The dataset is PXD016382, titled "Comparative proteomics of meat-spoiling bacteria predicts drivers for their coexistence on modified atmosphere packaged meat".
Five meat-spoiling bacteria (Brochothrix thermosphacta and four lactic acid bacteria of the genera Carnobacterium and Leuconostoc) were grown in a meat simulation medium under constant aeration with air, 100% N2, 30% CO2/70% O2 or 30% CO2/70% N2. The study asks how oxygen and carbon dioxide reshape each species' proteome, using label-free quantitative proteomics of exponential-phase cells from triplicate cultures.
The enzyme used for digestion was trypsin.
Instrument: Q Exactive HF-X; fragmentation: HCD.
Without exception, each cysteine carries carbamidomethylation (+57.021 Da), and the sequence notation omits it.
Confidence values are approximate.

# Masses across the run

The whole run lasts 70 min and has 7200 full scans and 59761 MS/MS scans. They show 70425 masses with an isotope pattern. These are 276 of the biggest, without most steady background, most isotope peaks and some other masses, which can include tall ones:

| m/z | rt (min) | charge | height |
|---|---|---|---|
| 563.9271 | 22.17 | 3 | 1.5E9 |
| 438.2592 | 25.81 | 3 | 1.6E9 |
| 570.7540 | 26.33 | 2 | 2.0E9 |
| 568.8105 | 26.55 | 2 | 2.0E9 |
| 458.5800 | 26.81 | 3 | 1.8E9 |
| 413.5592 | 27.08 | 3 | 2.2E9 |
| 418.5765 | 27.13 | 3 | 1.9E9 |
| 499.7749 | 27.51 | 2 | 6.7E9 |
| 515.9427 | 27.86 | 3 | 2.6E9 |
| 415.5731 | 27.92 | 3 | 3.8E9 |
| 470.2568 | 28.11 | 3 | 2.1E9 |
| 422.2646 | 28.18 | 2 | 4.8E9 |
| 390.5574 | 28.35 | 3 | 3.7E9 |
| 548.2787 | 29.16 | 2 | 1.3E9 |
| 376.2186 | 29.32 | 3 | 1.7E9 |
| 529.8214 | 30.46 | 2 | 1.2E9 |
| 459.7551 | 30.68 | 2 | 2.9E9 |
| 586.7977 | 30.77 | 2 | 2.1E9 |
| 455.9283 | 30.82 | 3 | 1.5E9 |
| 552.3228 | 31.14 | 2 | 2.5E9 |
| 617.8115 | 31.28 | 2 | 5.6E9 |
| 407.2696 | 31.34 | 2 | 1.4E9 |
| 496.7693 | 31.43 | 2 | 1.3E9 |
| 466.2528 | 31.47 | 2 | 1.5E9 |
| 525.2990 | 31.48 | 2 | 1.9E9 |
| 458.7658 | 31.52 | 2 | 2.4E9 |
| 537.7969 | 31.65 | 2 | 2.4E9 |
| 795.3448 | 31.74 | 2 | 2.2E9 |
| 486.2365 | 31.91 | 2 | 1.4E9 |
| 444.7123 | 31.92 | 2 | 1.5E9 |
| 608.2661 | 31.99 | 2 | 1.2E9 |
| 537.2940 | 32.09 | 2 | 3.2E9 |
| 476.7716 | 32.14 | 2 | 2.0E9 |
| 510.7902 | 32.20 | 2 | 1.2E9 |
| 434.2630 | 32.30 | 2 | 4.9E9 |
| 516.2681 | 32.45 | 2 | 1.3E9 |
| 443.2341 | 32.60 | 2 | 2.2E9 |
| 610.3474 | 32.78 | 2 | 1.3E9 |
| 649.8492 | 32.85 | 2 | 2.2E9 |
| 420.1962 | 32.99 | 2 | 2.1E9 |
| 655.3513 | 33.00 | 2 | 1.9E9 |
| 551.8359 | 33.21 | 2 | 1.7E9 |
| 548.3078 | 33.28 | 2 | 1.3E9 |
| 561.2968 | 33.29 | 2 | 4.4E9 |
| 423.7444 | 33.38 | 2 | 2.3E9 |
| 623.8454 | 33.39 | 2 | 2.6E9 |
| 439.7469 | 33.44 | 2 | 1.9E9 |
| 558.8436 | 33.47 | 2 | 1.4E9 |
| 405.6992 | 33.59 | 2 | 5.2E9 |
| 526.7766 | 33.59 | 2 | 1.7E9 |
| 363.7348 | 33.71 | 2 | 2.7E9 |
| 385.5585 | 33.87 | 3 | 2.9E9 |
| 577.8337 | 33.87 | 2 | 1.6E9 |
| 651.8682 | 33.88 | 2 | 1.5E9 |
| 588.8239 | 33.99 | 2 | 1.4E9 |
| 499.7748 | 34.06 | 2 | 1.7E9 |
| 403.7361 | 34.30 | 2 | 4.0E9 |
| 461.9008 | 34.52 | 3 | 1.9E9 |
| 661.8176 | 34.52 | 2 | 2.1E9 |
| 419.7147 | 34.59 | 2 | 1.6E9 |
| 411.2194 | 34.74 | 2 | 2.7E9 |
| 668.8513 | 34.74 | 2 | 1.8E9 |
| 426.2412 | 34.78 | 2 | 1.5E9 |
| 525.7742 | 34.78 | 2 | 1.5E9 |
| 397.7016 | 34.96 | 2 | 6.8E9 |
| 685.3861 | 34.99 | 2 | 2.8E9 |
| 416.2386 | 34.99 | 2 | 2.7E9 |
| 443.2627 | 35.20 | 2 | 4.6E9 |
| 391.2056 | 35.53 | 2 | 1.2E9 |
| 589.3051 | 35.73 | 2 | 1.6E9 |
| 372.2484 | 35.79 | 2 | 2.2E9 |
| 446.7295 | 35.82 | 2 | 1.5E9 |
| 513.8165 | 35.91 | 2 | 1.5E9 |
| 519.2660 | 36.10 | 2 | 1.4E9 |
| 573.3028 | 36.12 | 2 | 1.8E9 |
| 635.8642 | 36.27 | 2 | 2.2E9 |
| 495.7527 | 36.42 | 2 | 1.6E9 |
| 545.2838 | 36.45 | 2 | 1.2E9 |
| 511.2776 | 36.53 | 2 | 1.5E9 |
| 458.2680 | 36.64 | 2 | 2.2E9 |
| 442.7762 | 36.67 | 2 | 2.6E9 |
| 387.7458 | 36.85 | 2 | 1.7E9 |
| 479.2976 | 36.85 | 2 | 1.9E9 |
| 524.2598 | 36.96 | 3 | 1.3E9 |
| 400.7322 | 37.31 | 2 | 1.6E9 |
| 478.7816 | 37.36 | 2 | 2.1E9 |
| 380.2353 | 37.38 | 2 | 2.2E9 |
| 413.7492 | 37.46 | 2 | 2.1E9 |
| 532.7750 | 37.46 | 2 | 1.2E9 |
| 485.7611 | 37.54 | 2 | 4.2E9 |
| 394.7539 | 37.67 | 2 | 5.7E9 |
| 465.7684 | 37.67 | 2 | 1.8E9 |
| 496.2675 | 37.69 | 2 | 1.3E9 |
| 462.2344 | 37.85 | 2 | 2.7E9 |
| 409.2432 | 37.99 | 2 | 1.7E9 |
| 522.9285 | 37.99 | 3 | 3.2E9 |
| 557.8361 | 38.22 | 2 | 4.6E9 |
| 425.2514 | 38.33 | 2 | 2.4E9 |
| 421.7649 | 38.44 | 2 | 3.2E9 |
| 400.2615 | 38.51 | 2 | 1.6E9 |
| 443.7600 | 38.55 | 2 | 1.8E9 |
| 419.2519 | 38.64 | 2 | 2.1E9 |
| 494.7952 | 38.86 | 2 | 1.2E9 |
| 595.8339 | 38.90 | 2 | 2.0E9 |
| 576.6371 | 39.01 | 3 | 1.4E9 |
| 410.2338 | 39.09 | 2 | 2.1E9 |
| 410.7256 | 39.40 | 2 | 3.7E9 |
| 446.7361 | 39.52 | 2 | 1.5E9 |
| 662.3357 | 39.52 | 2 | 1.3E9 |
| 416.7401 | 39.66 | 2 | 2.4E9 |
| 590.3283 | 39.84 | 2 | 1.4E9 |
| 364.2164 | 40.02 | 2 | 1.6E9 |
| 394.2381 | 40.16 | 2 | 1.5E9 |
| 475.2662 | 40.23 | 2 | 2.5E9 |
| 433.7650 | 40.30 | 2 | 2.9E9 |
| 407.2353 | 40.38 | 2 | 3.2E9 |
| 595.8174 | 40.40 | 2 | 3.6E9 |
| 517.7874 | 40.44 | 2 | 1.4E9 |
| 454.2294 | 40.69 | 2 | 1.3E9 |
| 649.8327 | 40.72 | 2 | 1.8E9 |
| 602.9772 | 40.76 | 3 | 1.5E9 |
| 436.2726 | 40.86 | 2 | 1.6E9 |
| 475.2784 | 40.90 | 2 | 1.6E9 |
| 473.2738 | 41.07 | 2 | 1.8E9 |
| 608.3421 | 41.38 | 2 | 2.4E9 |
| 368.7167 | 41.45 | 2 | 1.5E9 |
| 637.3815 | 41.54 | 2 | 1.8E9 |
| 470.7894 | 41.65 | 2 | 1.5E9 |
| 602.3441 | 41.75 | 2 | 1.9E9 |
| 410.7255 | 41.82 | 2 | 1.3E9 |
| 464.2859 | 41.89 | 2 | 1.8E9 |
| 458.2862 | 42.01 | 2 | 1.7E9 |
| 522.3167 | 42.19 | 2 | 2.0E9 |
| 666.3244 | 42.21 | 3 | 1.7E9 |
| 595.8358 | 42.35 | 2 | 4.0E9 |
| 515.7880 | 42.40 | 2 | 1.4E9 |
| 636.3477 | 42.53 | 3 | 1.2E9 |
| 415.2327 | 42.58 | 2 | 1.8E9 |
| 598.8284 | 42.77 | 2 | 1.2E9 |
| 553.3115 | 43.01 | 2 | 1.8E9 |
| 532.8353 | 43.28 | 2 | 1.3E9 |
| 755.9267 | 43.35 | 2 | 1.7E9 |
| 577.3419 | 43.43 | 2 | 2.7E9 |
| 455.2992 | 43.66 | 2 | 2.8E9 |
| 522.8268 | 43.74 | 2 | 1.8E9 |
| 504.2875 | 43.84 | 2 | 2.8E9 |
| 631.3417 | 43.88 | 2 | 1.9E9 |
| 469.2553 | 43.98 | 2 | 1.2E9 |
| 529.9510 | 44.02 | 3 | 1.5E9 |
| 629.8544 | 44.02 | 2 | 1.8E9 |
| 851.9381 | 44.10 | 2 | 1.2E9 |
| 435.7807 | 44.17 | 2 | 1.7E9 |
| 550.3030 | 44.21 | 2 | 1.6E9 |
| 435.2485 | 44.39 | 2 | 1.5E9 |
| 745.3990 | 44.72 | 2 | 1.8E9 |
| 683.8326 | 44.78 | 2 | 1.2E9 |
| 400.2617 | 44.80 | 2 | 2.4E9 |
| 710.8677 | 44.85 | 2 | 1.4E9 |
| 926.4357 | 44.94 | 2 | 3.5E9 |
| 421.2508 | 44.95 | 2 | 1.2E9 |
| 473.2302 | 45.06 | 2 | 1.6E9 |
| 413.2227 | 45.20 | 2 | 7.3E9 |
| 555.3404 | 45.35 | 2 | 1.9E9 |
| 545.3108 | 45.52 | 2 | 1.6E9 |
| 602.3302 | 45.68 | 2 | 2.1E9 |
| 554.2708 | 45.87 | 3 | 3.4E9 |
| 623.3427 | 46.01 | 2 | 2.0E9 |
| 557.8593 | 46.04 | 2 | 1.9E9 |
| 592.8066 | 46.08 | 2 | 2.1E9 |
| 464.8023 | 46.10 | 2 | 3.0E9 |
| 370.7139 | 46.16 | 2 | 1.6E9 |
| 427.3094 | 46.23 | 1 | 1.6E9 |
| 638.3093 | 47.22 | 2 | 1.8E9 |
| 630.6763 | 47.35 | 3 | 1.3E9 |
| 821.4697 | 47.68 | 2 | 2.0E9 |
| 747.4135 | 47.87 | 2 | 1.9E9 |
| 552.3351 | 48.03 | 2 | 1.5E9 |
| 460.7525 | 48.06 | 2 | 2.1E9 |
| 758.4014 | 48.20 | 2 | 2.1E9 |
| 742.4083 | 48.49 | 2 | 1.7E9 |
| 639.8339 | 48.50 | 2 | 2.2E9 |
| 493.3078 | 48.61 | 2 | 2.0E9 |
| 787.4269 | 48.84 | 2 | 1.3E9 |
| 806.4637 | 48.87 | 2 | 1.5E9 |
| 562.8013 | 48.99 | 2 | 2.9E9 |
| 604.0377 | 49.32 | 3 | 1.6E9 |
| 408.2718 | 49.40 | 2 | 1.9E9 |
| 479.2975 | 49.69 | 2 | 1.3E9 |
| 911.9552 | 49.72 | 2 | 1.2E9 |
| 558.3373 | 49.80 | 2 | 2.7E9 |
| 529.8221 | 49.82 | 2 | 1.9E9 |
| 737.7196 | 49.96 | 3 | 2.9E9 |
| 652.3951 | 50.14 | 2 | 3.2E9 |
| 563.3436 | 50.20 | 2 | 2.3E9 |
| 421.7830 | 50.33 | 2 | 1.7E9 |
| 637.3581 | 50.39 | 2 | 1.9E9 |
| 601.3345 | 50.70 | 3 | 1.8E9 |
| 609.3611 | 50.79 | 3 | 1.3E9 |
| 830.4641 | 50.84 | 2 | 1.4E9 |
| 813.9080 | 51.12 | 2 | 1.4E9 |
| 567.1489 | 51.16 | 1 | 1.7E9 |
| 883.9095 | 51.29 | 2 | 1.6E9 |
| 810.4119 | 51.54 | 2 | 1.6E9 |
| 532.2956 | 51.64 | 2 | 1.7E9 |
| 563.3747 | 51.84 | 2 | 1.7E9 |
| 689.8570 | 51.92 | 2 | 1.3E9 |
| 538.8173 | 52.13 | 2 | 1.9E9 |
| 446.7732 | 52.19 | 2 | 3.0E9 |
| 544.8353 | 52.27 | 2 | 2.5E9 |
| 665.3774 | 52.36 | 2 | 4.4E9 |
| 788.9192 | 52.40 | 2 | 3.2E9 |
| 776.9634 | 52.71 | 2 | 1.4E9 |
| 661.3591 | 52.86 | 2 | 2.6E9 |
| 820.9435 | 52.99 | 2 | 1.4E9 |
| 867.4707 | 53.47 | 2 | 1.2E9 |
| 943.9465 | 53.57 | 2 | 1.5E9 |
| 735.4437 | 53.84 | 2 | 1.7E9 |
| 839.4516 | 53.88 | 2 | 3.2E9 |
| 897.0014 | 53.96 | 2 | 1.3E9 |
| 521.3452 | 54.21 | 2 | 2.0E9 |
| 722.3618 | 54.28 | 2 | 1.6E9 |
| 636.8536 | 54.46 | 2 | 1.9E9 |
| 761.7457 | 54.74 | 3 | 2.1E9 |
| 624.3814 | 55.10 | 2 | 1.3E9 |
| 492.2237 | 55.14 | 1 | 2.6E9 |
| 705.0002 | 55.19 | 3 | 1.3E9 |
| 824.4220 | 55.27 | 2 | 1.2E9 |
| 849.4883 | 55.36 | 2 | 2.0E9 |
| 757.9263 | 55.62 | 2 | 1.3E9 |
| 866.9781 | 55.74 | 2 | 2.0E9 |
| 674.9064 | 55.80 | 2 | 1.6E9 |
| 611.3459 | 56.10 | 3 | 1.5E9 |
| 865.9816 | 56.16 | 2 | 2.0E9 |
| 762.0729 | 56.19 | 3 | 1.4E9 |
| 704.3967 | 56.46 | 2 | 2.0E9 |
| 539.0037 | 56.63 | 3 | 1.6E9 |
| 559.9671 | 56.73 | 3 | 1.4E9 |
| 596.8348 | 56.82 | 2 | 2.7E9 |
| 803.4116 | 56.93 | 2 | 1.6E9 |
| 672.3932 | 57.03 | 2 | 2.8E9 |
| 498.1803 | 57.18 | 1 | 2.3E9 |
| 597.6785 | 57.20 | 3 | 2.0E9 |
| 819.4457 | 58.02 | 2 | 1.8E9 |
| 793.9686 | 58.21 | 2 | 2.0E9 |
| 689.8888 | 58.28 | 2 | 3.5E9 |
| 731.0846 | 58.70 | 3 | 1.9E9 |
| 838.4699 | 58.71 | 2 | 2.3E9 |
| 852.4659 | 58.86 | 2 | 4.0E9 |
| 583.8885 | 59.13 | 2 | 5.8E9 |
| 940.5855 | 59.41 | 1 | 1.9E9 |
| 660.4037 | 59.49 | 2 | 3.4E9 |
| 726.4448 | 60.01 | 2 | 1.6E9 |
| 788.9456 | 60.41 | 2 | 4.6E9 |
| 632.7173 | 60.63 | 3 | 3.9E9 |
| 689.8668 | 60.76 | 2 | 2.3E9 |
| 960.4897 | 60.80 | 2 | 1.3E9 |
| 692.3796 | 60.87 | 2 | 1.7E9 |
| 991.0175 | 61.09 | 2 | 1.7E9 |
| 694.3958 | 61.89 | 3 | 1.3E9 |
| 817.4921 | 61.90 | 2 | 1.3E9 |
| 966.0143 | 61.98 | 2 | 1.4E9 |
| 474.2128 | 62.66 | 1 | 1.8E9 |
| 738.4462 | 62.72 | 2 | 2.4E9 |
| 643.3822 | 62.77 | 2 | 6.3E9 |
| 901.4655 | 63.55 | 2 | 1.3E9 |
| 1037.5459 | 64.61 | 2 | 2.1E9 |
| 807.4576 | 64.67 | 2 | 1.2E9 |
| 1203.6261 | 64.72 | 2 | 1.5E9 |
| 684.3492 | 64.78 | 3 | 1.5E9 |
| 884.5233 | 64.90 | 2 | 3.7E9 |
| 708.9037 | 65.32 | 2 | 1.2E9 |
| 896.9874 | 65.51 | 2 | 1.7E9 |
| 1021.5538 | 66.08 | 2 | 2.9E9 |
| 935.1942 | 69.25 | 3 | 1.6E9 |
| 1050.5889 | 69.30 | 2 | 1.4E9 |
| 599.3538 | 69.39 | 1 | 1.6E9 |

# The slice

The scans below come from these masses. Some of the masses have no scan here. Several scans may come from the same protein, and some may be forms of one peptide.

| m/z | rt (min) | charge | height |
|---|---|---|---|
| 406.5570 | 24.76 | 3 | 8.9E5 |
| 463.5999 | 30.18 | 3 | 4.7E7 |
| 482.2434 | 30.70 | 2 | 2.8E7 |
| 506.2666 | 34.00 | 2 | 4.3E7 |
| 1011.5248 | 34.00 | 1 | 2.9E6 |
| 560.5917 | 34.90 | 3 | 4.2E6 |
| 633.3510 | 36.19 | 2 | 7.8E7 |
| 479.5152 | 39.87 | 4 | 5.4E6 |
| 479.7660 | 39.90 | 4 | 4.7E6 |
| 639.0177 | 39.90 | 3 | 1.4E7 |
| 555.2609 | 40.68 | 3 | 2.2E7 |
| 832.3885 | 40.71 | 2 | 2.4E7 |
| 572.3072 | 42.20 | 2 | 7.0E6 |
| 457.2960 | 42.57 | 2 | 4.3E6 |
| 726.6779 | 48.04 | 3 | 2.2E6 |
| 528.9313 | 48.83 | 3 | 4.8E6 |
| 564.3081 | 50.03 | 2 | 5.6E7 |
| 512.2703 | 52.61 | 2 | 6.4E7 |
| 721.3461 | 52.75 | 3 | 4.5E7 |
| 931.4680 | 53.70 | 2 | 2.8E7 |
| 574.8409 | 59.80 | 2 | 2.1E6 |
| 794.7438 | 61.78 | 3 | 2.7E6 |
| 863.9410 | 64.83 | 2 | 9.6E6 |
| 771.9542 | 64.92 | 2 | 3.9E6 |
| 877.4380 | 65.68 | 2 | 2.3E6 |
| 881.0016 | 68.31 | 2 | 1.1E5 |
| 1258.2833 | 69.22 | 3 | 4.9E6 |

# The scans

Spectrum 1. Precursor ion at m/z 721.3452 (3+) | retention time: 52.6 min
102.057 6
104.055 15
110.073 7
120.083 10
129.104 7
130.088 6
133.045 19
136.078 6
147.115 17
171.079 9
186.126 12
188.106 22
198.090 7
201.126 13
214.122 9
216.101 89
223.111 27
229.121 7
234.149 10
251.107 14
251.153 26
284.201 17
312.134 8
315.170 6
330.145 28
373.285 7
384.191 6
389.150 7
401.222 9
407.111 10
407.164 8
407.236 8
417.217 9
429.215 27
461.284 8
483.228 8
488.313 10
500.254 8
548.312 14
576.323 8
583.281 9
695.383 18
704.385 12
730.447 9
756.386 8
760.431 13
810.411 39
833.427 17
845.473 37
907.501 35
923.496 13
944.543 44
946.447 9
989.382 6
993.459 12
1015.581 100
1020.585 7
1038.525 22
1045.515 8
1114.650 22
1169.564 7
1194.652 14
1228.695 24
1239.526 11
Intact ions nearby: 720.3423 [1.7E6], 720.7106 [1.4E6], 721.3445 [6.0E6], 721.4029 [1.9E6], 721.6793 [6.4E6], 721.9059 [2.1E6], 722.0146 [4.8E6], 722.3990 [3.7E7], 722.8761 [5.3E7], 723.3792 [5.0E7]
Peaks accounted for:
147.115  y1 +K
234.149  y2 +S
548.312  y5 +SNL
695.383  y6 +F
810.411  y7 +D
923.496  y8 +I
1038.525  y9 +D
1169.564  y10 +M
251.153  b2 +LH
576.323  b5 +PLD
704.385  b6 +Q
833.427  b7 +E
417.217  b7²⁺
993.459  b8 +C
1239.526  b10 +MD
129.104  y1-H2O
130.088  y1-NH3
315.170  int. SNL
407.111  int. CMD
583.281  int. PLDQE
102.057  Imm-E
104.055  Imm-M
110.073  Imm-H
120.083  Imm-F
133.045  Imm-C(cam)
Best candidate: LHPLDQECMDIDFSNLSK
Conf.: 0.99
Protein: Glycosyl transferase family 1 domain-containing protein (CNY62_04685, A0A1D2LXV5)

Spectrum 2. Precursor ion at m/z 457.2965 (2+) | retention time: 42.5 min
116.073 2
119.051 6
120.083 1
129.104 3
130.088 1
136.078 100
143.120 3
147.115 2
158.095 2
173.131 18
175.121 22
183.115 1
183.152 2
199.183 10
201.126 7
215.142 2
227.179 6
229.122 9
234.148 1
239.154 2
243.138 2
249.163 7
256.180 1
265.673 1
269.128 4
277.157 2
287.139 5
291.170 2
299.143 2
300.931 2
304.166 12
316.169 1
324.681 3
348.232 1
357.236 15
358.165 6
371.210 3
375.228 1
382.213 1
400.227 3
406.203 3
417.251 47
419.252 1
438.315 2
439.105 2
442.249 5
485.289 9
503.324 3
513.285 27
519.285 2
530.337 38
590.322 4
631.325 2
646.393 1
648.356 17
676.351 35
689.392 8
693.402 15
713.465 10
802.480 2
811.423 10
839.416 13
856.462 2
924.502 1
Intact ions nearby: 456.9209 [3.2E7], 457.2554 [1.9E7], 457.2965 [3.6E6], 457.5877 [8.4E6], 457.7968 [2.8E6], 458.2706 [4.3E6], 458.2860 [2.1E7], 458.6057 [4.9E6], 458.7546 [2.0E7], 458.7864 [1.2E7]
Peaks accounted for:
147.115  y1 +K
375.228  y3 +VE
503.324  y4 +K
713.465  y6 +PI
357.236  y6²⁺
201.126  b2 +SI
129.104  y1-H2O
130.088  y1-NH3
348.232  y6-H2O²⁺
183.115  b2-H2O
173.131  a2
Best candidate: SIPIKVEK
Conf.: 0.30
Protein: Glycosyl transferase family 1 domain-containing protein (CNY62_04685, A0A1D2LXV5), if the peptide is right

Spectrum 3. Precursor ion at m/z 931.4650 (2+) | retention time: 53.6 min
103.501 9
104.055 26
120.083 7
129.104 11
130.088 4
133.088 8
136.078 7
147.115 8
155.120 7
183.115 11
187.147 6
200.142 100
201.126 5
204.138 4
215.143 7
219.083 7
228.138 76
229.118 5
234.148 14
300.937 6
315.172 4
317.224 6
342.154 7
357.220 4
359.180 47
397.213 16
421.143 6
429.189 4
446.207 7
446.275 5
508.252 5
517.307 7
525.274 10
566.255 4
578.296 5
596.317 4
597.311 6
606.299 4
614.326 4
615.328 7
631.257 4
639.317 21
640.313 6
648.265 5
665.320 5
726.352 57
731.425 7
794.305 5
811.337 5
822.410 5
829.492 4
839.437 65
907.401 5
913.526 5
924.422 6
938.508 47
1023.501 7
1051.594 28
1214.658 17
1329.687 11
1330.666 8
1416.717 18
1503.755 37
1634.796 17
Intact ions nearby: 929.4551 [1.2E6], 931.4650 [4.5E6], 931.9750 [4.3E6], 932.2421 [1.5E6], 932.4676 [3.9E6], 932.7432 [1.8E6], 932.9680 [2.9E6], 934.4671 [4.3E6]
Peaks accounted for:
147.115  y1 +K
234.148  y2 +S
397.213  y3 +Y
525.274  y4 +Q
639.317  y5 +N
726.352  y6 +S
839.437  y7 +L
938.508  y8 +V
1051.594  y9 +L
1214.658  y10 +Y
1329.687  y11 +D
1416.717  y12 +S
1503.755  y13 +S
1634.796  y14 +M
228.138  b2 +NL
359.180  b3 +M
811.337  b7
924.422  b8 +L
1023.501  b9 +V
129.104  y1-H2O
130.088  y1-NH3
508.252  y4-NH3
822.410  y7-NH3
342.154  b3-NH3
429.189  b4-NH3
907.401  b8-NH3
200.142  a2
183.115  int. LS-H2O
201.126  int. LS
219.083  int. MS
315.172  int. LSN
421.143  int. MSSD
104.055  Imm-M
136.078  Imm-Y
Best candidate: NLMSSDYLVLSNQYSK
Conf.: 0.99
Protein: Glycosyl transferase family 1 domain-containing protein (CNY62_04685, A0A1D2LXV5)

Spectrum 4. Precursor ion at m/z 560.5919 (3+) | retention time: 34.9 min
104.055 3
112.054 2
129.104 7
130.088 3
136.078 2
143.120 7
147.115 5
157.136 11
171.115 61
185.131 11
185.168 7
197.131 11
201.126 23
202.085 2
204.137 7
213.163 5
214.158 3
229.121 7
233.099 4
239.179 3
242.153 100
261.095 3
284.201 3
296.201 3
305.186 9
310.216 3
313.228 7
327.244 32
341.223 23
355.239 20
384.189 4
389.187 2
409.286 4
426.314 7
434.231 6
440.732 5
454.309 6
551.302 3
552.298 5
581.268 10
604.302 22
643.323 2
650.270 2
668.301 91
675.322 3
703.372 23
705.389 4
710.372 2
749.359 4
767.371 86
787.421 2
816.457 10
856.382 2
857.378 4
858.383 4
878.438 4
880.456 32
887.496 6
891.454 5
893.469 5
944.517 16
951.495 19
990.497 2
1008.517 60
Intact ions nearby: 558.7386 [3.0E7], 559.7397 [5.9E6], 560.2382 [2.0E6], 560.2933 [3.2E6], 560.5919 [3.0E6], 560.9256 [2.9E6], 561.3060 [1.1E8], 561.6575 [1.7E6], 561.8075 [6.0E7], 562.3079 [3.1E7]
Peaks accounted for:
147.115  y1 +K
787.421  y7
675.322  y12²⁺
202.085  b2 +NS
130.088  y1-NH3
104.055  Imm-M
Best candidate: NSESCDSIHVLSGM[+15.9949]K
Conf.: 0.90
Protein: Glycosyl transferase family 1 domain-containing protein (CNY62_04685, A0A1D2LXV5)

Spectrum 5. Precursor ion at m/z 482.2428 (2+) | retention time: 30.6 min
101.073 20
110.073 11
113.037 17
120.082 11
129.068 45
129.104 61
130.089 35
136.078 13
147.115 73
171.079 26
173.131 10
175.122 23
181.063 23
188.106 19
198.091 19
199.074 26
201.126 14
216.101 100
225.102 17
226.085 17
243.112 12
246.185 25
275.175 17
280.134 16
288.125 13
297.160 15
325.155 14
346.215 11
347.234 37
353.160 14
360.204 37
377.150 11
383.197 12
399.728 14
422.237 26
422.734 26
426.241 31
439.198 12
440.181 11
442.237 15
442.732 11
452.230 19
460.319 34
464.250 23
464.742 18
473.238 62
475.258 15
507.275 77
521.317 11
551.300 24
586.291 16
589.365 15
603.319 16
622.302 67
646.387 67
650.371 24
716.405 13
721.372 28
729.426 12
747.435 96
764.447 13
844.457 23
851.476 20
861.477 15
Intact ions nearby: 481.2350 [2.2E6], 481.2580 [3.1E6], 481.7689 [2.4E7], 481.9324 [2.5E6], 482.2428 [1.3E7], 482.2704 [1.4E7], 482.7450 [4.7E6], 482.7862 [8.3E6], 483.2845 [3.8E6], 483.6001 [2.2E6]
Peaks accounted for:
175.122  y1 +R
360.204  y3 +GQ
507.275  y4 +F
622.302  y5 +D
721.372  y6 +V
243.112  b2 +QN
225.102  b2-H2O
226.085  b2-NH3
325.155  b3-NH3
439.198  b4-H2O
440.181  b4-NH3
101.073  a1
473.238  parent-H2O²⁺
120.082  Imm-F
Best candidate: QNVDFGQR
Conf.: 0.99
Protein: Glycosyl transferase family 1 domain-containing protein (CNY62_04685, A0A1D2LXV5)
Probably mixed in: TNTGELTVK (2+), giving y1 147.115, b2 216.101, y2 246.185, y3 347.234, y4 460.319, y5 589.365, y6 646.387, y7 747.435, y8 861.477

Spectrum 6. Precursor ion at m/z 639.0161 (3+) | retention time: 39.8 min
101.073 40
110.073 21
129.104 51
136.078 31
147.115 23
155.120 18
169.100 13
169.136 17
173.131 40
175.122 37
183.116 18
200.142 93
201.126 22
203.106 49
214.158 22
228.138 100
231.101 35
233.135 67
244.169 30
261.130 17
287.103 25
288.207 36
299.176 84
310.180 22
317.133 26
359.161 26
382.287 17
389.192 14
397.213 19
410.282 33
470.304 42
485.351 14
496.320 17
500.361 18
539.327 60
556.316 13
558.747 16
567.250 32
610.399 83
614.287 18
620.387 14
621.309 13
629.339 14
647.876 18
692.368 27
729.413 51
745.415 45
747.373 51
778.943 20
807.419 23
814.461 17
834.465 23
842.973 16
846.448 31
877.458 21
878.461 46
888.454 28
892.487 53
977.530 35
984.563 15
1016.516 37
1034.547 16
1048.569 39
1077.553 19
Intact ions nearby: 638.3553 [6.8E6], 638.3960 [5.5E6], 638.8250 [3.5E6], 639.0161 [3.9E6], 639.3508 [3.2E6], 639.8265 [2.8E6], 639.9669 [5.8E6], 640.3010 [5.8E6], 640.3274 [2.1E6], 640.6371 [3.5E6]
Peaks accounted for:
147.115  y1 +K
485.351  y4 +PLK
647.876  y11²⁺
729.413  y12²⁺ +Y
778.943  y13²⁺ +V
842.973  y14²⁺ +Q
231.101  b2 +TE
359.161  b3 +Q
129.104  y1-H2O
834.465  y14-NH3²⁺
203.106  a2
101.073  Imm-Q
110.073  Imm-H
136.078  Imm-Y
Best candidate: TEQVYINTWHGTPLKK
Conf.: 0.90
Protein: Glycosyl transferase family 1 domain-containing protein (CNY62_04685, A0A1D2LXV5)

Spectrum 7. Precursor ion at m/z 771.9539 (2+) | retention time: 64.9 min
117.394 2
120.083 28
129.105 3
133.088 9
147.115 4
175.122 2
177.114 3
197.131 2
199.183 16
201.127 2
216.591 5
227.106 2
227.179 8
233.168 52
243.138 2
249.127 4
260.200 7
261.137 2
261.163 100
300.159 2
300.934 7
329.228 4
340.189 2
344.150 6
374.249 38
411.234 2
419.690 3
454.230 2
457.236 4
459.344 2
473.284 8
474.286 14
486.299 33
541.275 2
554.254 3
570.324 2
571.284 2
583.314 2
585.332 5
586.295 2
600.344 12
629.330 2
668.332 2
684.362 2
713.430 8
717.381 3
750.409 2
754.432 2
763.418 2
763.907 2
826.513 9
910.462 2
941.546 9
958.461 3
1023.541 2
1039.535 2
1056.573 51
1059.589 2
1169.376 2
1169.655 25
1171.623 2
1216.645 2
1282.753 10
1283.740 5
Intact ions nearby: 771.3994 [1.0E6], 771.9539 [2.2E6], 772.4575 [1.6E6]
Peaks accounted for:
147.115  y1 +K
260.200  y2 +I
486.299  y4 +PE
600.344  y5 +N
713.430  y6 +L
826.513  y7 +L
941.546  y8 +D
1056.573  y9 +N[+0.9840]
1169.655  y10 +L
585.332  y10²⁺
1282.753  y11 +L
261.163  b2 +LF
374.249  b3 +L
129.105  y1-H2O
583.314  y5-NH3
233.168  a2
199.183  int. LL-CO
227.106  int. PE
227.179  int. LL
243.138  int. EI
340.189  int. PEI
344.150  int. LN[+0.9840]D
457.236  int. LLN[+0.9840]D
120.083  Imm-F
Best candidate: LFLLN[+0.9840]DLLNPEIK
Conf.: 0.99
Protein: Glycosyl transferase family 1 domain-containing protein (CNY62_04685, A0A1D2LXV5)

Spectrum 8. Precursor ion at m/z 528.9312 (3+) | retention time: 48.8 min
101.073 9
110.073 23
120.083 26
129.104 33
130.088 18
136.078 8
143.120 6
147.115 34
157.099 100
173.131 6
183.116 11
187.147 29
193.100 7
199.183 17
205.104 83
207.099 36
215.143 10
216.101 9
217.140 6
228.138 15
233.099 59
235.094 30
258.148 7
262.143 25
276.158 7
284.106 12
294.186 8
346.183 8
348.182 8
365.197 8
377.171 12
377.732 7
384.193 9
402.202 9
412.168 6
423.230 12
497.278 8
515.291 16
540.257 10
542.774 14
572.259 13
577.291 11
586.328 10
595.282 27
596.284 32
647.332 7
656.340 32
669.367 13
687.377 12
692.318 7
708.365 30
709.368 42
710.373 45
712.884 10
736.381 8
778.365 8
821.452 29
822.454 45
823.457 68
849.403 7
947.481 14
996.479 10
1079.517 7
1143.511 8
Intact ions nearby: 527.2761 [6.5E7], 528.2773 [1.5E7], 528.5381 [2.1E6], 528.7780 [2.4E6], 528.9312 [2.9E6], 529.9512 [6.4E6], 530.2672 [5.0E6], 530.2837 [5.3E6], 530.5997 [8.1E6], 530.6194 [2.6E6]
Peaks accounted for:
147.115  y1 +K
294.186  y2 +F
540.257  y4 +DM
778.365  y6 +HT
849.403  y7 +A
996.479  y8 +F
1143.511  y9 +M[+15.9949]
572.259  y9²⁺
228.138  b2 +IN
736.381  b6
129.104  y1-H2O
130.088  y1-NH3
1079.517  y9-CH4SO
110.073  Imm-H
120.083  Imm-F
Best candidate: INTIM[+15.9949]FAHTDMFK
Conf.: 0.90
Protein: Glycosyl transferase family 1 domain-containing protein (CNY62_04685, A0A1D2LXV5)
Probably mixed in: KGDTIATIGGLHGVVDSIDDK (4+), giving y2 262.143, y3 377.171, b4 402.202, b5 515.291, y5 577.291, b6 586.328, b7 687.377, y6 692.318, y9 947.481

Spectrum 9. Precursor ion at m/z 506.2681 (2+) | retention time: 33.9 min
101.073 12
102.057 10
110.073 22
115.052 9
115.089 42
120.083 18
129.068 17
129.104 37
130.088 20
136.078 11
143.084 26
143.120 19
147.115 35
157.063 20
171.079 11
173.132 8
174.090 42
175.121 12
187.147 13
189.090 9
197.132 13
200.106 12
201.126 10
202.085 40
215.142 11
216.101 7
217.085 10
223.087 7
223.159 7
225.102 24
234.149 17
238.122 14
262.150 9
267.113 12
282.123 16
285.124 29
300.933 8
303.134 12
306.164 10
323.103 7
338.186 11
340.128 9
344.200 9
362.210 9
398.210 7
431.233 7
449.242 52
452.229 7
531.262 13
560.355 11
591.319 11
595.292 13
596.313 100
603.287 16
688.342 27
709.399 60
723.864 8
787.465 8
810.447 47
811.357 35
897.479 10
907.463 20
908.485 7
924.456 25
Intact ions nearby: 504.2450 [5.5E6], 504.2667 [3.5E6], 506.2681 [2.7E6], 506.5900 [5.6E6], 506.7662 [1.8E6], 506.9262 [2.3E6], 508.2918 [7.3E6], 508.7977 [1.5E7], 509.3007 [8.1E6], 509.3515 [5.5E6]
Peaks accounted for:
147.115  y1 +K
234.149  y2 +S
362.210  y3 +Q
449.242  y4 +S
596.313  y5 +F
709.399  y6 +L
810.447  y7 +T
897.479  y8 +S
202.085  b2 +NS
303.134  b3 +T
129.104  y1-H2O
130.088  y1-NH3
344.200  y3-H2O
431.233  y4-H2O
285.124  b3-H2O
398.210  b4-H2O
174.090  a2
171.079  int. ST-H2O
187.147  int. TL-CO
189.090  int. ST
197.132  int. TL-H2O
215.142  int. TL
216.101  int. SQ
101.073  Imm-Q
120.083  Imm-F
Best candidate: NSTLFSQSK
Conf.: 0.99
Protein: Glycosyl transferase family 1 domain-containing protein (CNY62_04685, A0A1D2LXV5)

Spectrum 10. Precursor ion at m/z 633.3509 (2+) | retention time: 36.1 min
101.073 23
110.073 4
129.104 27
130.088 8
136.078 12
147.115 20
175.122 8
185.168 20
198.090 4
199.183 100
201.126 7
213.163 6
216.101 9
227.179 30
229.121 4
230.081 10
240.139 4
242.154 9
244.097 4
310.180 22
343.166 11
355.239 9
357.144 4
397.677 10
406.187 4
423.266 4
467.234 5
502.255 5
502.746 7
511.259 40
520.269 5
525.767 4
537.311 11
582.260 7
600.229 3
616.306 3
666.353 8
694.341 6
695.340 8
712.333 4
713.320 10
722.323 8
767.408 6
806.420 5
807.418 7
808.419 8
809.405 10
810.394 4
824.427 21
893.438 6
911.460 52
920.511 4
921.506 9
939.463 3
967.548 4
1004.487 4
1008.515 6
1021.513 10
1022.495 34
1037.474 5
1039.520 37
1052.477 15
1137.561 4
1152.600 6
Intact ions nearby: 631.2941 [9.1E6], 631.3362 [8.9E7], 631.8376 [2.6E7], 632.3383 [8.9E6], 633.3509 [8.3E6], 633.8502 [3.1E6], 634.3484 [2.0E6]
Peaks accounted for:
147.115  y1 +K
310.180  y2 +Y
423.266  y3 +L
537.311  y4 +N
666.353  y5 +E
767.408  y6 +T
824.427  y7 +G
911.460  y8 +S
1039.520  y9 +Q
520.269  y9²⁺
1152.600  y10 +I
227.179  b2 +II
355.239  b3 +Q
129.104  y1-H2O
130.088  y1-NH3
806.420  y7-H2O
1021.513  y9-H2O
1022.495  y9-NH3
511.259  y9-H2O²⁺
199.183  a2
198.090  int. QS-H2O
216.101  int. QS
242.154  int. IQ
244.097  int. EN
101.073  Imm-Q
136.078  Imm-Y
Best candidate: IIQSGTENLYK
Conf.: 0.99
Protein: Glycosyl transferase family 1 domain-containing protein (CNY62_04685, A0A1D2LXV5)

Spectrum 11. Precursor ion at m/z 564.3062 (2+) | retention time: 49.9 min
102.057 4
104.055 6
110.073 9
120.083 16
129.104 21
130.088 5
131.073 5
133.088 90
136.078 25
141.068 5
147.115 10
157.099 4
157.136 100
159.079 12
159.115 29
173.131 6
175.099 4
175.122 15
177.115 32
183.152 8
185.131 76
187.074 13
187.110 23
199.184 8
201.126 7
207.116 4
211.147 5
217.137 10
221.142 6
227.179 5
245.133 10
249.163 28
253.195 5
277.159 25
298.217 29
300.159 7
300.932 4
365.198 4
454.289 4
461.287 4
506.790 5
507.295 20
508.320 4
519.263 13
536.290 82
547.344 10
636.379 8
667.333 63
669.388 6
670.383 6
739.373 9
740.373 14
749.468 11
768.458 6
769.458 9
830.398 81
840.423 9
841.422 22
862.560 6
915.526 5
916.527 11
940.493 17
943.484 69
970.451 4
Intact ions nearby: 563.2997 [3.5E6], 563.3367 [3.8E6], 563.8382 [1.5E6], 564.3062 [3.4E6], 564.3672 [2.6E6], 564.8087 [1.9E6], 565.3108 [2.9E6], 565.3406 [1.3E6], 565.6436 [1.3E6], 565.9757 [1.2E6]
Peaks accounted for:
175.122  y1 +R
536.290  y4 +PTY
667.333  y5 +M
830.398  y6 +Y
943.484  y7 +L
185.131  b2 +AI
298.217  b3 +L
461.287  b4 +Y
519.263  y4-NH3
157.136  a2
199.184  int. IL-CO
227.179  int. IL
249.163  int. LY-CO
277.159  int. LY
104.055  Imm-M
136.078  Imm-Y
Best candidate: AILYMPTYR
Conf.: 0.99
Protein: Glycosyl transferase family 1 domain-containing protein (CNY62_04685, A0A1D2LXV5)

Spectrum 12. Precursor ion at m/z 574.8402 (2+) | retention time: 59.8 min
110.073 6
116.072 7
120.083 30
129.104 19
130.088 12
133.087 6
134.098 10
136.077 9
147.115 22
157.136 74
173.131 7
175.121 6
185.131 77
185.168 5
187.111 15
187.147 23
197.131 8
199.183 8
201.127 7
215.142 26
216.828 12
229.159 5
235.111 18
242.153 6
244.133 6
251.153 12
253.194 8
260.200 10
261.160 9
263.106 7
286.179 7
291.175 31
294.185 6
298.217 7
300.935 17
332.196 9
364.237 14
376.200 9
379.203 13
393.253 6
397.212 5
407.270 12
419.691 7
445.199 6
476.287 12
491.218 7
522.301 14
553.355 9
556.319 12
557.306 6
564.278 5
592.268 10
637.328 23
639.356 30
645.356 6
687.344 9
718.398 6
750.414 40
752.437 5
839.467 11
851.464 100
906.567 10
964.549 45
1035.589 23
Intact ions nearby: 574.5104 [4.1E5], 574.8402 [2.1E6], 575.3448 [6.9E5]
Peaks accounted for:
147.115  y1 +K
260.200  y2 +I
407.270  y3 +F
522.301  y4 +D
637.328  y5 +D
750.414  y6 +I
851.464  y7 +T
964.549  y8 +I
1035.589  y9 +A
185.131  b2 +LA
298.217  b3 +I
129.104  y1-H2O
130.088  y1-NH3
157.136  a2
187.147  int. IT-CO
197.131  int. IT-H2O
215.142  int. IT
235.111  int. DF-CO
263.106  int. DF
286.179  int. AIT
445.199  int. TIDD
491.218  int. IDDF
120.083  Imm-F
Best candidate: LAITIDDFIK
Conf.: 0.99
Protein: Fatty acid-binding protein DegV (BTBSAS_20165, A0A1D2LSL7)

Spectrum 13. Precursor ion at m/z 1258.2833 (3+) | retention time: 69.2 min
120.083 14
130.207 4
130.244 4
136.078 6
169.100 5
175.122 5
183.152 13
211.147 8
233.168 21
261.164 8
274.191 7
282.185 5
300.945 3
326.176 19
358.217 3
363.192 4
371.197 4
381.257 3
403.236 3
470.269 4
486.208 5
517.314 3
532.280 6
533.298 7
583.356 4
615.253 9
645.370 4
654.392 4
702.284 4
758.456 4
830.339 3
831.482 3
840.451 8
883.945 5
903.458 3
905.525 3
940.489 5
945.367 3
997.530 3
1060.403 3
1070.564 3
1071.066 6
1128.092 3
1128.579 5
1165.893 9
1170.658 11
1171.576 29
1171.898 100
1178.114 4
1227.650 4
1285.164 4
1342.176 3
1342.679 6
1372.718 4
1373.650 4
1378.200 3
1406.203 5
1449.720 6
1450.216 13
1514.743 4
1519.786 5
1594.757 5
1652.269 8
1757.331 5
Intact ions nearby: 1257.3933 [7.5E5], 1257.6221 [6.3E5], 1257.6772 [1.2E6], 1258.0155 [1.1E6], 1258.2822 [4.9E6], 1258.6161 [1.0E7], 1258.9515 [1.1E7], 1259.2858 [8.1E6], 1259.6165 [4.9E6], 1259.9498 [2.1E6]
Peaks accounted for:
175.122  y1 +R
274.191  y2 +V
403.236  y3 +E
532.280  y4 +E
645.370  y5 +I
758.456  y6 +L
905.525  y7 +F
517.314  y8²⁺ +K
883.945  y15²⁺
940.489  y16²⁺ +L
1070.564  y18²⁺ +FI
1342.176  y23²⁺
1406.203  y25²⁺ +GA
1449.720  y26²⁺ +S
261.164  b2 +FI
358.217  b3 +P
233.168  a2
326.176  int. PLD
486.208  int. PLDC
615.253  int. PLDCE
702.284  int. PLDCES
120.083  Imm-F
1071.066  y18²⁺+i
1342.679  y23²⁺+i
1450.216  y26²⁺+i
Best candidate: FIPLDCESGADDVVDFILSNSNESDKFLIEEVR
Conf.: 0.90
Protein: Glycosyl transferase family 1 domain-containing protein (CNY62_04685, A0A1D2LXV5)

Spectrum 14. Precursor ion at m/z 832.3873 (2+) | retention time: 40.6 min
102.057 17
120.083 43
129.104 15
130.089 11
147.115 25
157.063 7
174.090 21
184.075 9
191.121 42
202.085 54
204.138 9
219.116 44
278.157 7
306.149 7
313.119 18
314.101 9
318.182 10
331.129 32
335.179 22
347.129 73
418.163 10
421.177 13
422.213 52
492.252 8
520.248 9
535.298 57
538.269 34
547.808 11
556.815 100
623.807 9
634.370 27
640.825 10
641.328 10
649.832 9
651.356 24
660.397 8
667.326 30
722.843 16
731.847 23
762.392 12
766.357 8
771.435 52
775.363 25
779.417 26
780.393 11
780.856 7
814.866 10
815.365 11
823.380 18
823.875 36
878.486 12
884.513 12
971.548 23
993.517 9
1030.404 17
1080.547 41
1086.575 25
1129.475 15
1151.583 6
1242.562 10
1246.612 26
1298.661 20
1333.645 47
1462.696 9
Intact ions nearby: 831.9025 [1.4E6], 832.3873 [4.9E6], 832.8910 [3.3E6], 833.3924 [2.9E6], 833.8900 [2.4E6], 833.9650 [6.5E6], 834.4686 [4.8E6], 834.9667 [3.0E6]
Compared with scan 4, this peptide measures about 15.99 Da lighter. Recurring here: that scan's b2 and y1. Moved by the same mass, divided by the ion's charge: that scan's y7 to 771.435, y12²⁺ to 667.326.
Peaks accounted for:
147.115  y1 +K
278.157  y2 +M
335.179  y3 +G
422.213  y4 +S
535.298  y5 +L
634.370  y6 +V
771.435  y7 +H
884.513  y8 +I
971.548  y9 +S
1086.575  y10 +D
1246.612  y11 +C
623.807  y11²⁺
1333.645  y12 +S
667.326  y12²⁺
1462.696  y13 +E
731.847  y13²⁺
775.363  y14²⁺ +S
202.085  b2 +NS
331.129  b3 +E
418.163  b4 +S
1030.404  b9
1129.475  b10 +V
1242.562  b11 +L
129.104  y1-H2O
130.089  y1-NH3
722.843  y13-H2O²⁺
766.357  y14-H2O²⁺
184.075  b2-H2O
313.119  b3-H2O
314.101  b3-NH3
174.090  a2
823.380  parent-H2O²⁺
823.875  parent-NH3²⁺
102.057  Imm-E
Best candidate: NSESCDSIHVLSGMK
Conf.: 0.99
Protein: Glycosyl transferase family 1 domain-containing protein (CNY62_04685, A0A1D2LXV5)

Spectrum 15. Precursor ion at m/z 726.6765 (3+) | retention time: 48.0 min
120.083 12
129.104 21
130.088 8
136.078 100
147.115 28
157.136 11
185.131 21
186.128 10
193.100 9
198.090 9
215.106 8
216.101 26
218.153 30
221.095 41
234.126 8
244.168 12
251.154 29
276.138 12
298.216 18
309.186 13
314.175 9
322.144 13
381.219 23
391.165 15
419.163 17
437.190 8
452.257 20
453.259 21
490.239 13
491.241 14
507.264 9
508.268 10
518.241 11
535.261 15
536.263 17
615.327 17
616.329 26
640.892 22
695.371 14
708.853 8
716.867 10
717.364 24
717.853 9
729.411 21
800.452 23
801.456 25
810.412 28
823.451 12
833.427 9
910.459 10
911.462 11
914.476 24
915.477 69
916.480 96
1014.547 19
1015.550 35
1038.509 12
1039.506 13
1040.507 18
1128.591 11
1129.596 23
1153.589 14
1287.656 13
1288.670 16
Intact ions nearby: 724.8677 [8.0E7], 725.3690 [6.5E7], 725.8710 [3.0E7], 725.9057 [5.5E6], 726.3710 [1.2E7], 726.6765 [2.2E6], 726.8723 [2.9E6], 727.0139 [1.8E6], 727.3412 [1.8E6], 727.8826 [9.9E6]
Against scan 1, this peptide measures about 15.99 Da heavier. Recurring here: that scan's b2, b7, y1 and y7.
Peaks accounted for:
147.115  y1 +K
810.412  y7
251.154  b2 +LH
833.427  b7
129.104  y1-H2O
130.088  y1-NH3
120.083  Imm-F
Best candidate: LHPLDQECM[+15.9949]DIDFSNLSK
Conf.: 0.90
Protein: Glycosyl transferase family 1 domain-containing protein (CNY62_04685, A0A1D2LXV5)

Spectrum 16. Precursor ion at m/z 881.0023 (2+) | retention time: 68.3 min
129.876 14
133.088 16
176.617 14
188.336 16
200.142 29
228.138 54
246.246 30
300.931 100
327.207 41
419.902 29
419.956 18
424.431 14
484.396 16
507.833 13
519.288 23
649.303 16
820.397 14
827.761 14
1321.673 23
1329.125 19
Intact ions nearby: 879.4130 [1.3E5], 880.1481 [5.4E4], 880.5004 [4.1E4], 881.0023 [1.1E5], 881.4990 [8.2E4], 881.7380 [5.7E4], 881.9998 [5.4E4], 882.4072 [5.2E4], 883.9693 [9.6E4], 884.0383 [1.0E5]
Peaks accounted for:
519.288  y5
820.397  y7 +WD
228.138  b2 +NI
327.207  b3 +V
200.142  a2
Best candidate: NIVIFAGLLWDN[+0.9840]GISK
Conf.: 0.75
Protein: Glycosyl transferase family 1 domain-containing protein (CNY62_04685, A0A1D2LXV5), if the peptide is right

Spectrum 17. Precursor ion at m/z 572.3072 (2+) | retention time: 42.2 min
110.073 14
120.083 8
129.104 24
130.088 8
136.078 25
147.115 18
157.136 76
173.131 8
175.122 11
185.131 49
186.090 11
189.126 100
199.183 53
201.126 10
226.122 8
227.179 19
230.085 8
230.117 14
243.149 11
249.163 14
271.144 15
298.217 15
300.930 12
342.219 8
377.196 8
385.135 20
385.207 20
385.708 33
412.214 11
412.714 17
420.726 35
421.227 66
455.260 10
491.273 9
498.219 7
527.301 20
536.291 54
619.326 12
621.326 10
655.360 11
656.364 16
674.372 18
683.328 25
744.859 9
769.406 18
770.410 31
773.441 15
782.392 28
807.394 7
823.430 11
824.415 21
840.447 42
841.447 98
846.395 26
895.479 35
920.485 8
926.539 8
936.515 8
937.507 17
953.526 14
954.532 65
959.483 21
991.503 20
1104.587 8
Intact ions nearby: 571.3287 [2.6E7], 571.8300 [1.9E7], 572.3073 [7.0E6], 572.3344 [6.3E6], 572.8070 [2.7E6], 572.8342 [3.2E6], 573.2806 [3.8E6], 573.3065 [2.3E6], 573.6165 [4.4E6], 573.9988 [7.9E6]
Relative to scan 11, the neutral mass is about 16.00 Da heavier. The peaks in common include that scan's b2, b3, y1 and y4. Shifted by that mass: that scan's y5 to 683.328, y6 to 846.395, y7 to 959.483.
Peaks accounted for:
175.122  y1 +R
536.291  y4 +PTY
683.328  y5 +M[+15.9949]
846.395  y6 +Y
959.483  y7 +L
185.131  b2 +AI
298.217  b3 +L
421.227  y3-H2O
619.326  y5-CH4SO
782.392  y6-CH4SO
895.479  y7-CH4SO
157.136  a2
136.078  Imm-Y
Best candidate: AILYM[+15.9949]PTYR
Conf.: 0.99
Protein: Glycosyl transferase family 1 domain-containing protein (CNY62_04685, A0A1D2LXV5)

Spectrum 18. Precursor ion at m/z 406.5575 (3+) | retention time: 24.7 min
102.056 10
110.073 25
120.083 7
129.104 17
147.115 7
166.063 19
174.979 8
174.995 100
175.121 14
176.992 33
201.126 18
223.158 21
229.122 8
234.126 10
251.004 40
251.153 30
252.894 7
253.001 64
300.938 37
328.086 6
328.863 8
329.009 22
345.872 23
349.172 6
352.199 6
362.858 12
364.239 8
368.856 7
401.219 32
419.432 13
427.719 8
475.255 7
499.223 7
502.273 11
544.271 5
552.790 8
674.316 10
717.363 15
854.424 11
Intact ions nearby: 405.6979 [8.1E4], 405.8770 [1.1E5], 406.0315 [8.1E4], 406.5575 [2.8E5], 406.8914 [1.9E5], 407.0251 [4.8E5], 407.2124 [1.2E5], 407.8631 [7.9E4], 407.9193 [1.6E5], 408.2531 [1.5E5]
Peaks accounted for:
175.121  y1 +R
401.219  y3 +PE
502.273  y4 +T
717.363  y6 +TN
854.424  y7 +H
427.719  y7²⁺
552.790  y9²⁺ +HI
251.153  b2 +IH
364.239  b3 +I
475.255  y8-H2O²⁺
544.271  y9-NH3²⁺
223.158  a2
102.056  Imm-E
110.073  Imm-H
Best candidate: IHIHTNTPER
Conf.: 0.99
Protein: Fatty acid-binding protein DegV (BTBSAS_20165, A0A1D2LSL7)

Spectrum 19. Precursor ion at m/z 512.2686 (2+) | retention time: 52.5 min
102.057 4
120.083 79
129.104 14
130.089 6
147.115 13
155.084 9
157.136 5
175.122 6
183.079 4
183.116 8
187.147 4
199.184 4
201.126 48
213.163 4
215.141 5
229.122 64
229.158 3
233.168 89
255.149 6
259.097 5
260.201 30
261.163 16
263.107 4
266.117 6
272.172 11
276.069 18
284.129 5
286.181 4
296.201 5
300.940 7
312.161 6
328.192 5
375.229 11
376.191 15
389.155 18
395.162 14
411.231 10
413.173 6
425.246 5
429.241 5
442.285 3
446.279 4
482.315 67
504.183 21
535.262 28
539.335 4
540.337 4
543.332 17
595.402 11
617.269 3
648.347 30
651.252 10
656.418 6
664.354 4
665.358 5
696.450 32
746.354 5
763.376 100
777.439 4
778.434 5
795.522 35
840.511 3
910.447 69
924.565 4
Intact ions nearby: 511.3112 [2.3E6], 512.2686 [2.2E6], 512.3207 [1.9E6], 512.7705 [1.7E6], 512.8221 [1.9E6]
Peaks accounted for:
147.115  y1 +K
260.201  y2 +L
375.229  y3 +D
535.262  y4 +C
648.347  y5 +I
763.376  y6 +D
910.447  y7 +F
261.163  b2 +IF
376.191  b3 +D
129.104  y1-H2O
130.089  y1-NH3
746.354  y6-NH3
233.168  a2
201.126  int. DI-CO
229.122  int. DI
263.107  int. FD
276.069  int. CD
389.155  int. DIC
504.183  int. DICD
120.083  Imm-F
Best candidate: IFDICDLK
Conf.: 0.99
Protein: Glycosyl transferase family 1 domain-containing protein (CNY62_04685, A0A1D2LXV5)
Probably mixed in: THPLTNLVLPGITR (3+), giving y1 175.122, y4 446.279, y5 543.332, y6 656.418, b6 664.354, b7 777.439

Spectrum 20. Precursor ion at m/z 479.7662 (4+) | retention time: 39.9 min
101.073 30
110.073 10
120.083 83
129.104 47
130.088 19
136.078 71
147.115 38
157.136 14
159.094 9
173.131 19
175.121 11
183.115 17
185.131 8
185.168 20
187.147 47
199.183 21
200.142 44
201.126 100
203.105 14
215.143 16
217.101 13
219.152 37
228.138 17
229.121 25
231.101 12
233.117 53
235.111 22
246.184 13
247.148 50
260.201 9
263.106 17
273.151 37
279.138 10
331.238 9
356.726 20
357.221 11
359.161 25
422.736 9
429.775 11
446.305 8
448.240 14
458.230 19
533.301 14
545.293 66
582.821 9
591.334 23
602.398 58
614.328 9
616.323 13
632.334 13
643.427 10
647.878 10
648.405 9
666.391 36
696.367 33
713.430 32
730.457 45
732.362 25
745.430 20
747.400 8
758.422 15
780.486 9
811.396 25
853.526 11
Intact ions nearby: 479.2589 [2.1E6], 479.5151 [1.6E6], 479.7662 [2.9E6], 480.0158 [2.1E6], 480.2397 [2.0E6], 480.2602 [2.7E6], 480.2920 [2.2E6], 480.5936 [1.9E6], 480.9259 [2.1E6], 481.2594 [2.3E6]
Peaks accounted for:
147.115  y1 +K
643.427  y6
780.486  y7 +H
591.334  y10²⁺ +NTW
647.878  y11²⁺ +I
231.101  b2 +TE
359.161  b3 +Q
458.230  b4 +V
129.104  y1-H2O
130.088  y1-NH3
582.821  y10-NH3²⁺
203.105  a2
101.073  Imm-Q
110.073  Imm-H
136.078  Imm-Y
159.094  Imm-W
Best candidate: TEQVYINTWHGTPLKK at M+1
Conf.: 0.95
Protein: Glycosyl transferase family 1 domain-containing protein (CNY62_04685, A0A1D2LXV5)

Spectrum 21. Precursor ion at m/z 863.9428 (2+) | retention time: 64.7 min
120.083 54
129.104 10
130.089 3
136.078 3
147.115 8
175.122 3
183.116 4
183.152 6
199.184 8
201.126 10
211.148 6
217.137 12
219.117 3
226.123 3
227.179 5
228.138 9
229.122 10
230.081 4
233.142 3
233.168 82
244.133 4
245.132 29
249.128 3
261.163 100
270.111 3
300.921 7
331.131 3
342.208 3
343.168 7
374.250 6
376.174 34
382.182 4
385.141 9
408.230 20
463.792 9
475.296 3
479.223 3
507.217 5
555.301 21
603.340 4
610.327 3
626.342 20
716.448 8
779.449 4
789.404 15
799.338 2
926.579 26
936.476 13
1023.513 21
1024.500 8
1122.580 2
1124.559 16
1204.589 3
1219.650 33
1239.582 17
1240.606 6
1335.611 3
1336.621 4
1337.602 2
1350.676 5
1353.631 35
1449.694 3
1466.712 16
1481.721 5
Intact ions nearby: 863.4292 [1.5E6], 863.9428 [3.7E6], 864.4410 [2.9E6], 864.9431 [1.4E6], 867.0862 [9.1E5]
Peaks accounted for:
147.115  y1 +K
408.230  y3 +FN
555.301  y4 +F
626.342  y5 +A
789.404  y6 +Y
936.476  y7 +F
1023.513  y8 +S
1124.559  y9 +T
1239.582  y10 +D
1353.631  y11 +N
261.163  b2 +FL
374.250  b3 +I
1466.712  b12
129.104  y1-H2O
130.089  y1-NH3
244.133  y2-NH3
1335.611  y11-H2O
1449.694  b12-NH3
233.168  a2
199.184  int. LI-CO
219.117  int. AF
227.179  int. LI
228.138  int. IN
230.081  int. ND
331.131  int. NDT
343.168  int. IND
382.182  int. FYA
120.083  Imm-F
136.078  Imm-Y
Best candidate: FLINDTSFYAFFNK
Conf.: 0.99
Protein: Glycosyl transferase family 1 domain-containing protein (CNY62_04685, A0A1D2LXV5)

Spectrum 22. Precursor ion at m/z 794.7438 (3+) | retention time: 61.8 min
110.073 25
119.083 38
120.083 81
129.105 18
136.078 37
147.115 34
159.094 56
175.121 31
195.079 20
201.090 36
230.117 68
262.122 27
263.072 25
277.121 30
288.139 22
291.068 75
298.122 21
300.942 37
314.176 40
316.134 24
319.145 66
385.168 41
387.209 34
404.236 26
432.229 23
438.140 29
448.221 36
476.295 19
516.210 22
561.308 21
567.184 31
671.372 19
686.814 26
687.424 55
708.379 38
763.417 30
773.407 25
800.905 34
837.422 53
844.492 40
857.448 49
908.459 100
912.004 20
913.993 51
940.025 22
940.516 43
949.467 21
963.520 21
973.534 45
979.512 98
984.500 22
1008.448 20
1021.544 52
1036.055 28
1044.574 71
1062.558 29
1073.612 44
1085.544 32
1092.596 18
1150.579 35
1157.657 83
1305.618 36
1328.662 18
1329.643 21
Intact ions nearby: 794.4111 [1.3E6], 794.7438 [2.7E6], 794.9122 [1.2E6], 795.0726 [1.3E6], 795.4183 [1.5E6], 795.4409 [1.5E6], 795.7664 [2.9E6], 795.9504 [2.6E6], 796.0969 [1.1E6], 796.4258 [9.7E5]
Peaks accounted for:
147.115  y1 +K
1328.662  y10
230.117  b2 +TQ
120.083  Imm-F
136.078  Imm-Y
Best candidate: TQFTYLEGLTTYFYTNYKK at M+1
Conf.: 0.30
Protein: Glycosyl transferase family 1 domain-containing protein (CNY62_04685, A0A1D2LXV5), if the peptide is right

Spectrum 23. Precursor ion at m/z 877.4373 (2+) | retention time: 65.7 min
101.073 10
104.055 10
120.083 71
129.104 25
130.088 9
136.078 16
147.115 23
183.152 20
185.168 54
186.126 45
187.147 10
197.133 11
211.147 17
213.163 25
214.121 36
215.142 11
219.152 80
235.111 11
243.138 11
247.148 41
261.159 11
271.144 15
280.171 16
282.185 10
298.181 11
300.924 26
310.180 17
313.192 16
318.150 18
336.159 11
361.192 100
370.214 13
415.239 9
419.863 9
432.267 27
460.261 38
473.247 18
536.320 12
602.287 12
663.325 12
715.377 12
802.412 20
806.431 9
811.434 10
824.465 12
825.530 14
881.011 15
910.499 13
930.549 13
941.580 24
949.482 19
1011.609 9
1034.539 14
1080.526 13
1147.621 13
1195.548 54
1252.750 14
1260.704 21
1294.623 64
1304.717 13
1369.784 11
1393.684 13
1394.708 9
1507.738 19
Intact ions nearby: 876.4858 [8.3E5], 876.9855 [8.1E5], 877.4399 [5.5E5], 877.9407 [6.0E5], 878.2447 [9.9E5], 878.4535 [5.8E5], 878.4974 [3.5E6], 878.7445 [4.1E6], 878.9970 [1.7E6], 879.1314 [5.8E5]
Peaks accounted for:
147.115  y1 +K
310.180  y2 +Y
473.247  y3 +Y
602.287  y4 +E
715.377  y5 +L
802.412  y6 +S
949.482  y7 +F
1080.526  y8 +M
1195.548  y9 +D
1294.623  y10 +V
1393.684  y11 +V
1507.738  y12 +N
247.148  b2 +FV
361.192  b3 +N
460.261  b4 +V
129.104  y1-H2O
130.088  y1-NH3
219.152  a2
432.267  a4
186.126  int. VN-CO
214.121  int. VN
215.142  int. LE-CO
235.111  int. FS
243.138  int. LE
313.192  int. VNV
104.055  Imm-M
120.083  Imm-F
136.078  Imm-Y
Best candidate: FVNVVDMFSLEYYK
Conf.: 0.90
Protein: Glycosyl transferase family 1 domain-containing protein (CNY62_04685, A0A1D2LXV5)
Probably mixed in: EQLIAHNIDILPLSMPTGIIAEIK (3+), giving b7 806.431, y9 941.580, b9 1034.539, b10 1147.621

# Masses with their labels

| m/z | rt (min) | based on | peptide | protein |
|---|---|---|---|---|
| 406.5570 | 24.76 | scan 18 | IHIHTNTPER | Fatty acid-binding protein DegV (A0A1D2LSL7) |
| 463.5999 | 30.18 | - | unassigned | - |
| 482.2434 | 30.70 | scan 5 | QNVDFGQR | Glycosyl transferase family 1 domain-containing protein (A0A1D2LXV5) |
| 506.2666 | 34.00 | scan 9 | NSTLFSQSK | Glycosyl transferase family 1 domain-containing protein (A0A1D2LXV5) |
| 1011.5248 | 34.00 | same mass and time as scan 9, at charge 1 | NSTLFSQSK | Glycosyl transferase family 1 domain-containing protein (A0A1D2LXV5) |
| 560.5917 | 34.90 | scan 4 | NSESCDSIHVLSGM[+15.9949]K | Glycosyl transferase family 1 domain-containing protein (A0A1D2LXV5) |
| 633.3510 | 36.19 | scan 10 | IIQSGTENLYK | Glycosyl transferase family 1 domain-containing protein (A0A1D2LXV5) |
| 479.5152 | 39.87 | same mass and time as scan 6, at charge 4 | TEQVYINTWHGTPLKK | Glycosyl transferase family 1 domain-containing protein (A0A1D2LXV5) |
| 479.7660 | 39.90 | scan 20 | TEQVYINTWHGTPLKK at M+1 | Glycosyl transferase family 1 domain-containing protein (A0A1D2LXV5) |
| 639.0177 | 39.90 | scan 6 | TEQVYINTWHGTPLKK | Glycosyl transferase family 1 domain-containing protein (A0A1D2LXV5) |
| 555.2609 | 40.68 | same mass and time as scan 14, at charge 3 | NSESCDSIHVLSGMK | Glycosyl transferase family 1 domain-containing protein (A0A1D2LXV5) |
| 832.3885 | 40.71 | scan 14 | NSESCDSIHVLSGMK | Glycosyl transferase family 1 domain-containing protein (A0A1D2LXV5) |
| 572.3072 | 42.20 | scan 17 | AILYM[+15.9949]PTYR | Glycosyl transferase family 1 domain-containing protein (A0A1D2LXV5) |
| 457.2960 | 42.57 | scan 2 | SIPIKVEK (only a guess) | Glycosyl transferase family 1 domain-containing protein (A0A1D2LXV5), if the peptide is right |
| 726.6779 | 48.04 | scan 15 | LHPLDQECM[+15.9949]DIDFSNLSK | Glycosyl transferase family 1 domain-containing protein (A0A1D2LXV5) |
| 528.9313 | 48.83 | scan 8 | INTIM[+15.9949]FAHTDMFK | Glycosyl transferase family 1 domain-containing protein (A0A1D2LXV5) |
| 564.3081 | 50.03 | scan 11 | AILYMPTYR | Glycosyl transferase family 1 domain-containing protein (A0A1D2LXV5) |
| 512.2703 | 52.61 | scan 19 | IFDICDLK | Glycosyl transferase family 1 domain-containing protein (A0A1D2LXV5) |
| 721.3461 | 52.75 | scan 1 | LHPLDQECMDIDFSNLSK | Glycosyl transferase family 1 domain-containing protein (A0A1D2LXV5) |
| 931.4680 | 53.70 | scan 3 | NLMSSDYLVLSNQYSK | Glycosyl transferase family 1 domain-containing protein (A0A1D2LXV5) |
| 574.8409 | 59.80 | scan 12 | LAITIDDFIK | Fatty acid-binding protein DegV (A0A1D2LSL7) |
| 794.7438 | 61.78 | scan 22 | TQFTYLEGLTTYFYTNYKK at M+1 (only a guess) | Glycosyl transferase family 1 domain-containing protein (A0A1D2LXV5), if the peptide is right |
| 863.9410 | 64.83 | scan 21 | FLINDTSFYAFFNK | Glycosyl transferase family 1 domain-containing protein (A0A1D2LXV5) |
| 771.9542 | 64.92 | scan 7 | LFLLN[+0.9840]DLLNPEIK | Glycosyl transferase family 1 domain-containing protein (A0A1D2LXV5) |
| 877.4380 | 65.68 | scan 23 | FVNVVDMFSLEYYK | Glycosyl transferase family 1 domain-containing protein (A0A1D2LXV5) |
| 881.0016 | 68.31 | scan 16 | NIVIFAGLLWDN[+0.9840]GISK (uncertain) | Glycosyl transferase family 1 domain-containing protein (A0A1D2LXV5), if the peptide is right |
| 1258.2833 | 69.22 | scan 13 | FIPLDCESGADDVVDFILSNSNESDKFLIEEVR | Glycosyl transferase family 1 domain-containing protein (A0A1D2LXV5) |

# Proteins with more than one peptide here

- Scans 1, 3, 4, 5, 6, 7, 8, 9, 10, 11, 13, 14, 15, 17, 19, 20, 21 and 23: 14 peptides of Glycosyl transferase family 1 domain-containing protein (CNY62_04685, A0A1D2LXV5). These scans cover residues 12-19, 88-101, 108-121, 123-138, 154-169, 194-202, 217-225, 255-272, 363-395, 535-547, 603-613, 657-664, 709-721 and 773-787 of its 891 residues. Scans 2, 16 and 22 may belong here too.
- Scans 12 and 18: 2 peptides of Fatty acid-binding protein DegV (BTBSAS_20165, A0A1D2LSL7). These scans cover residues 103-112 and 276-285 of its 603 residues.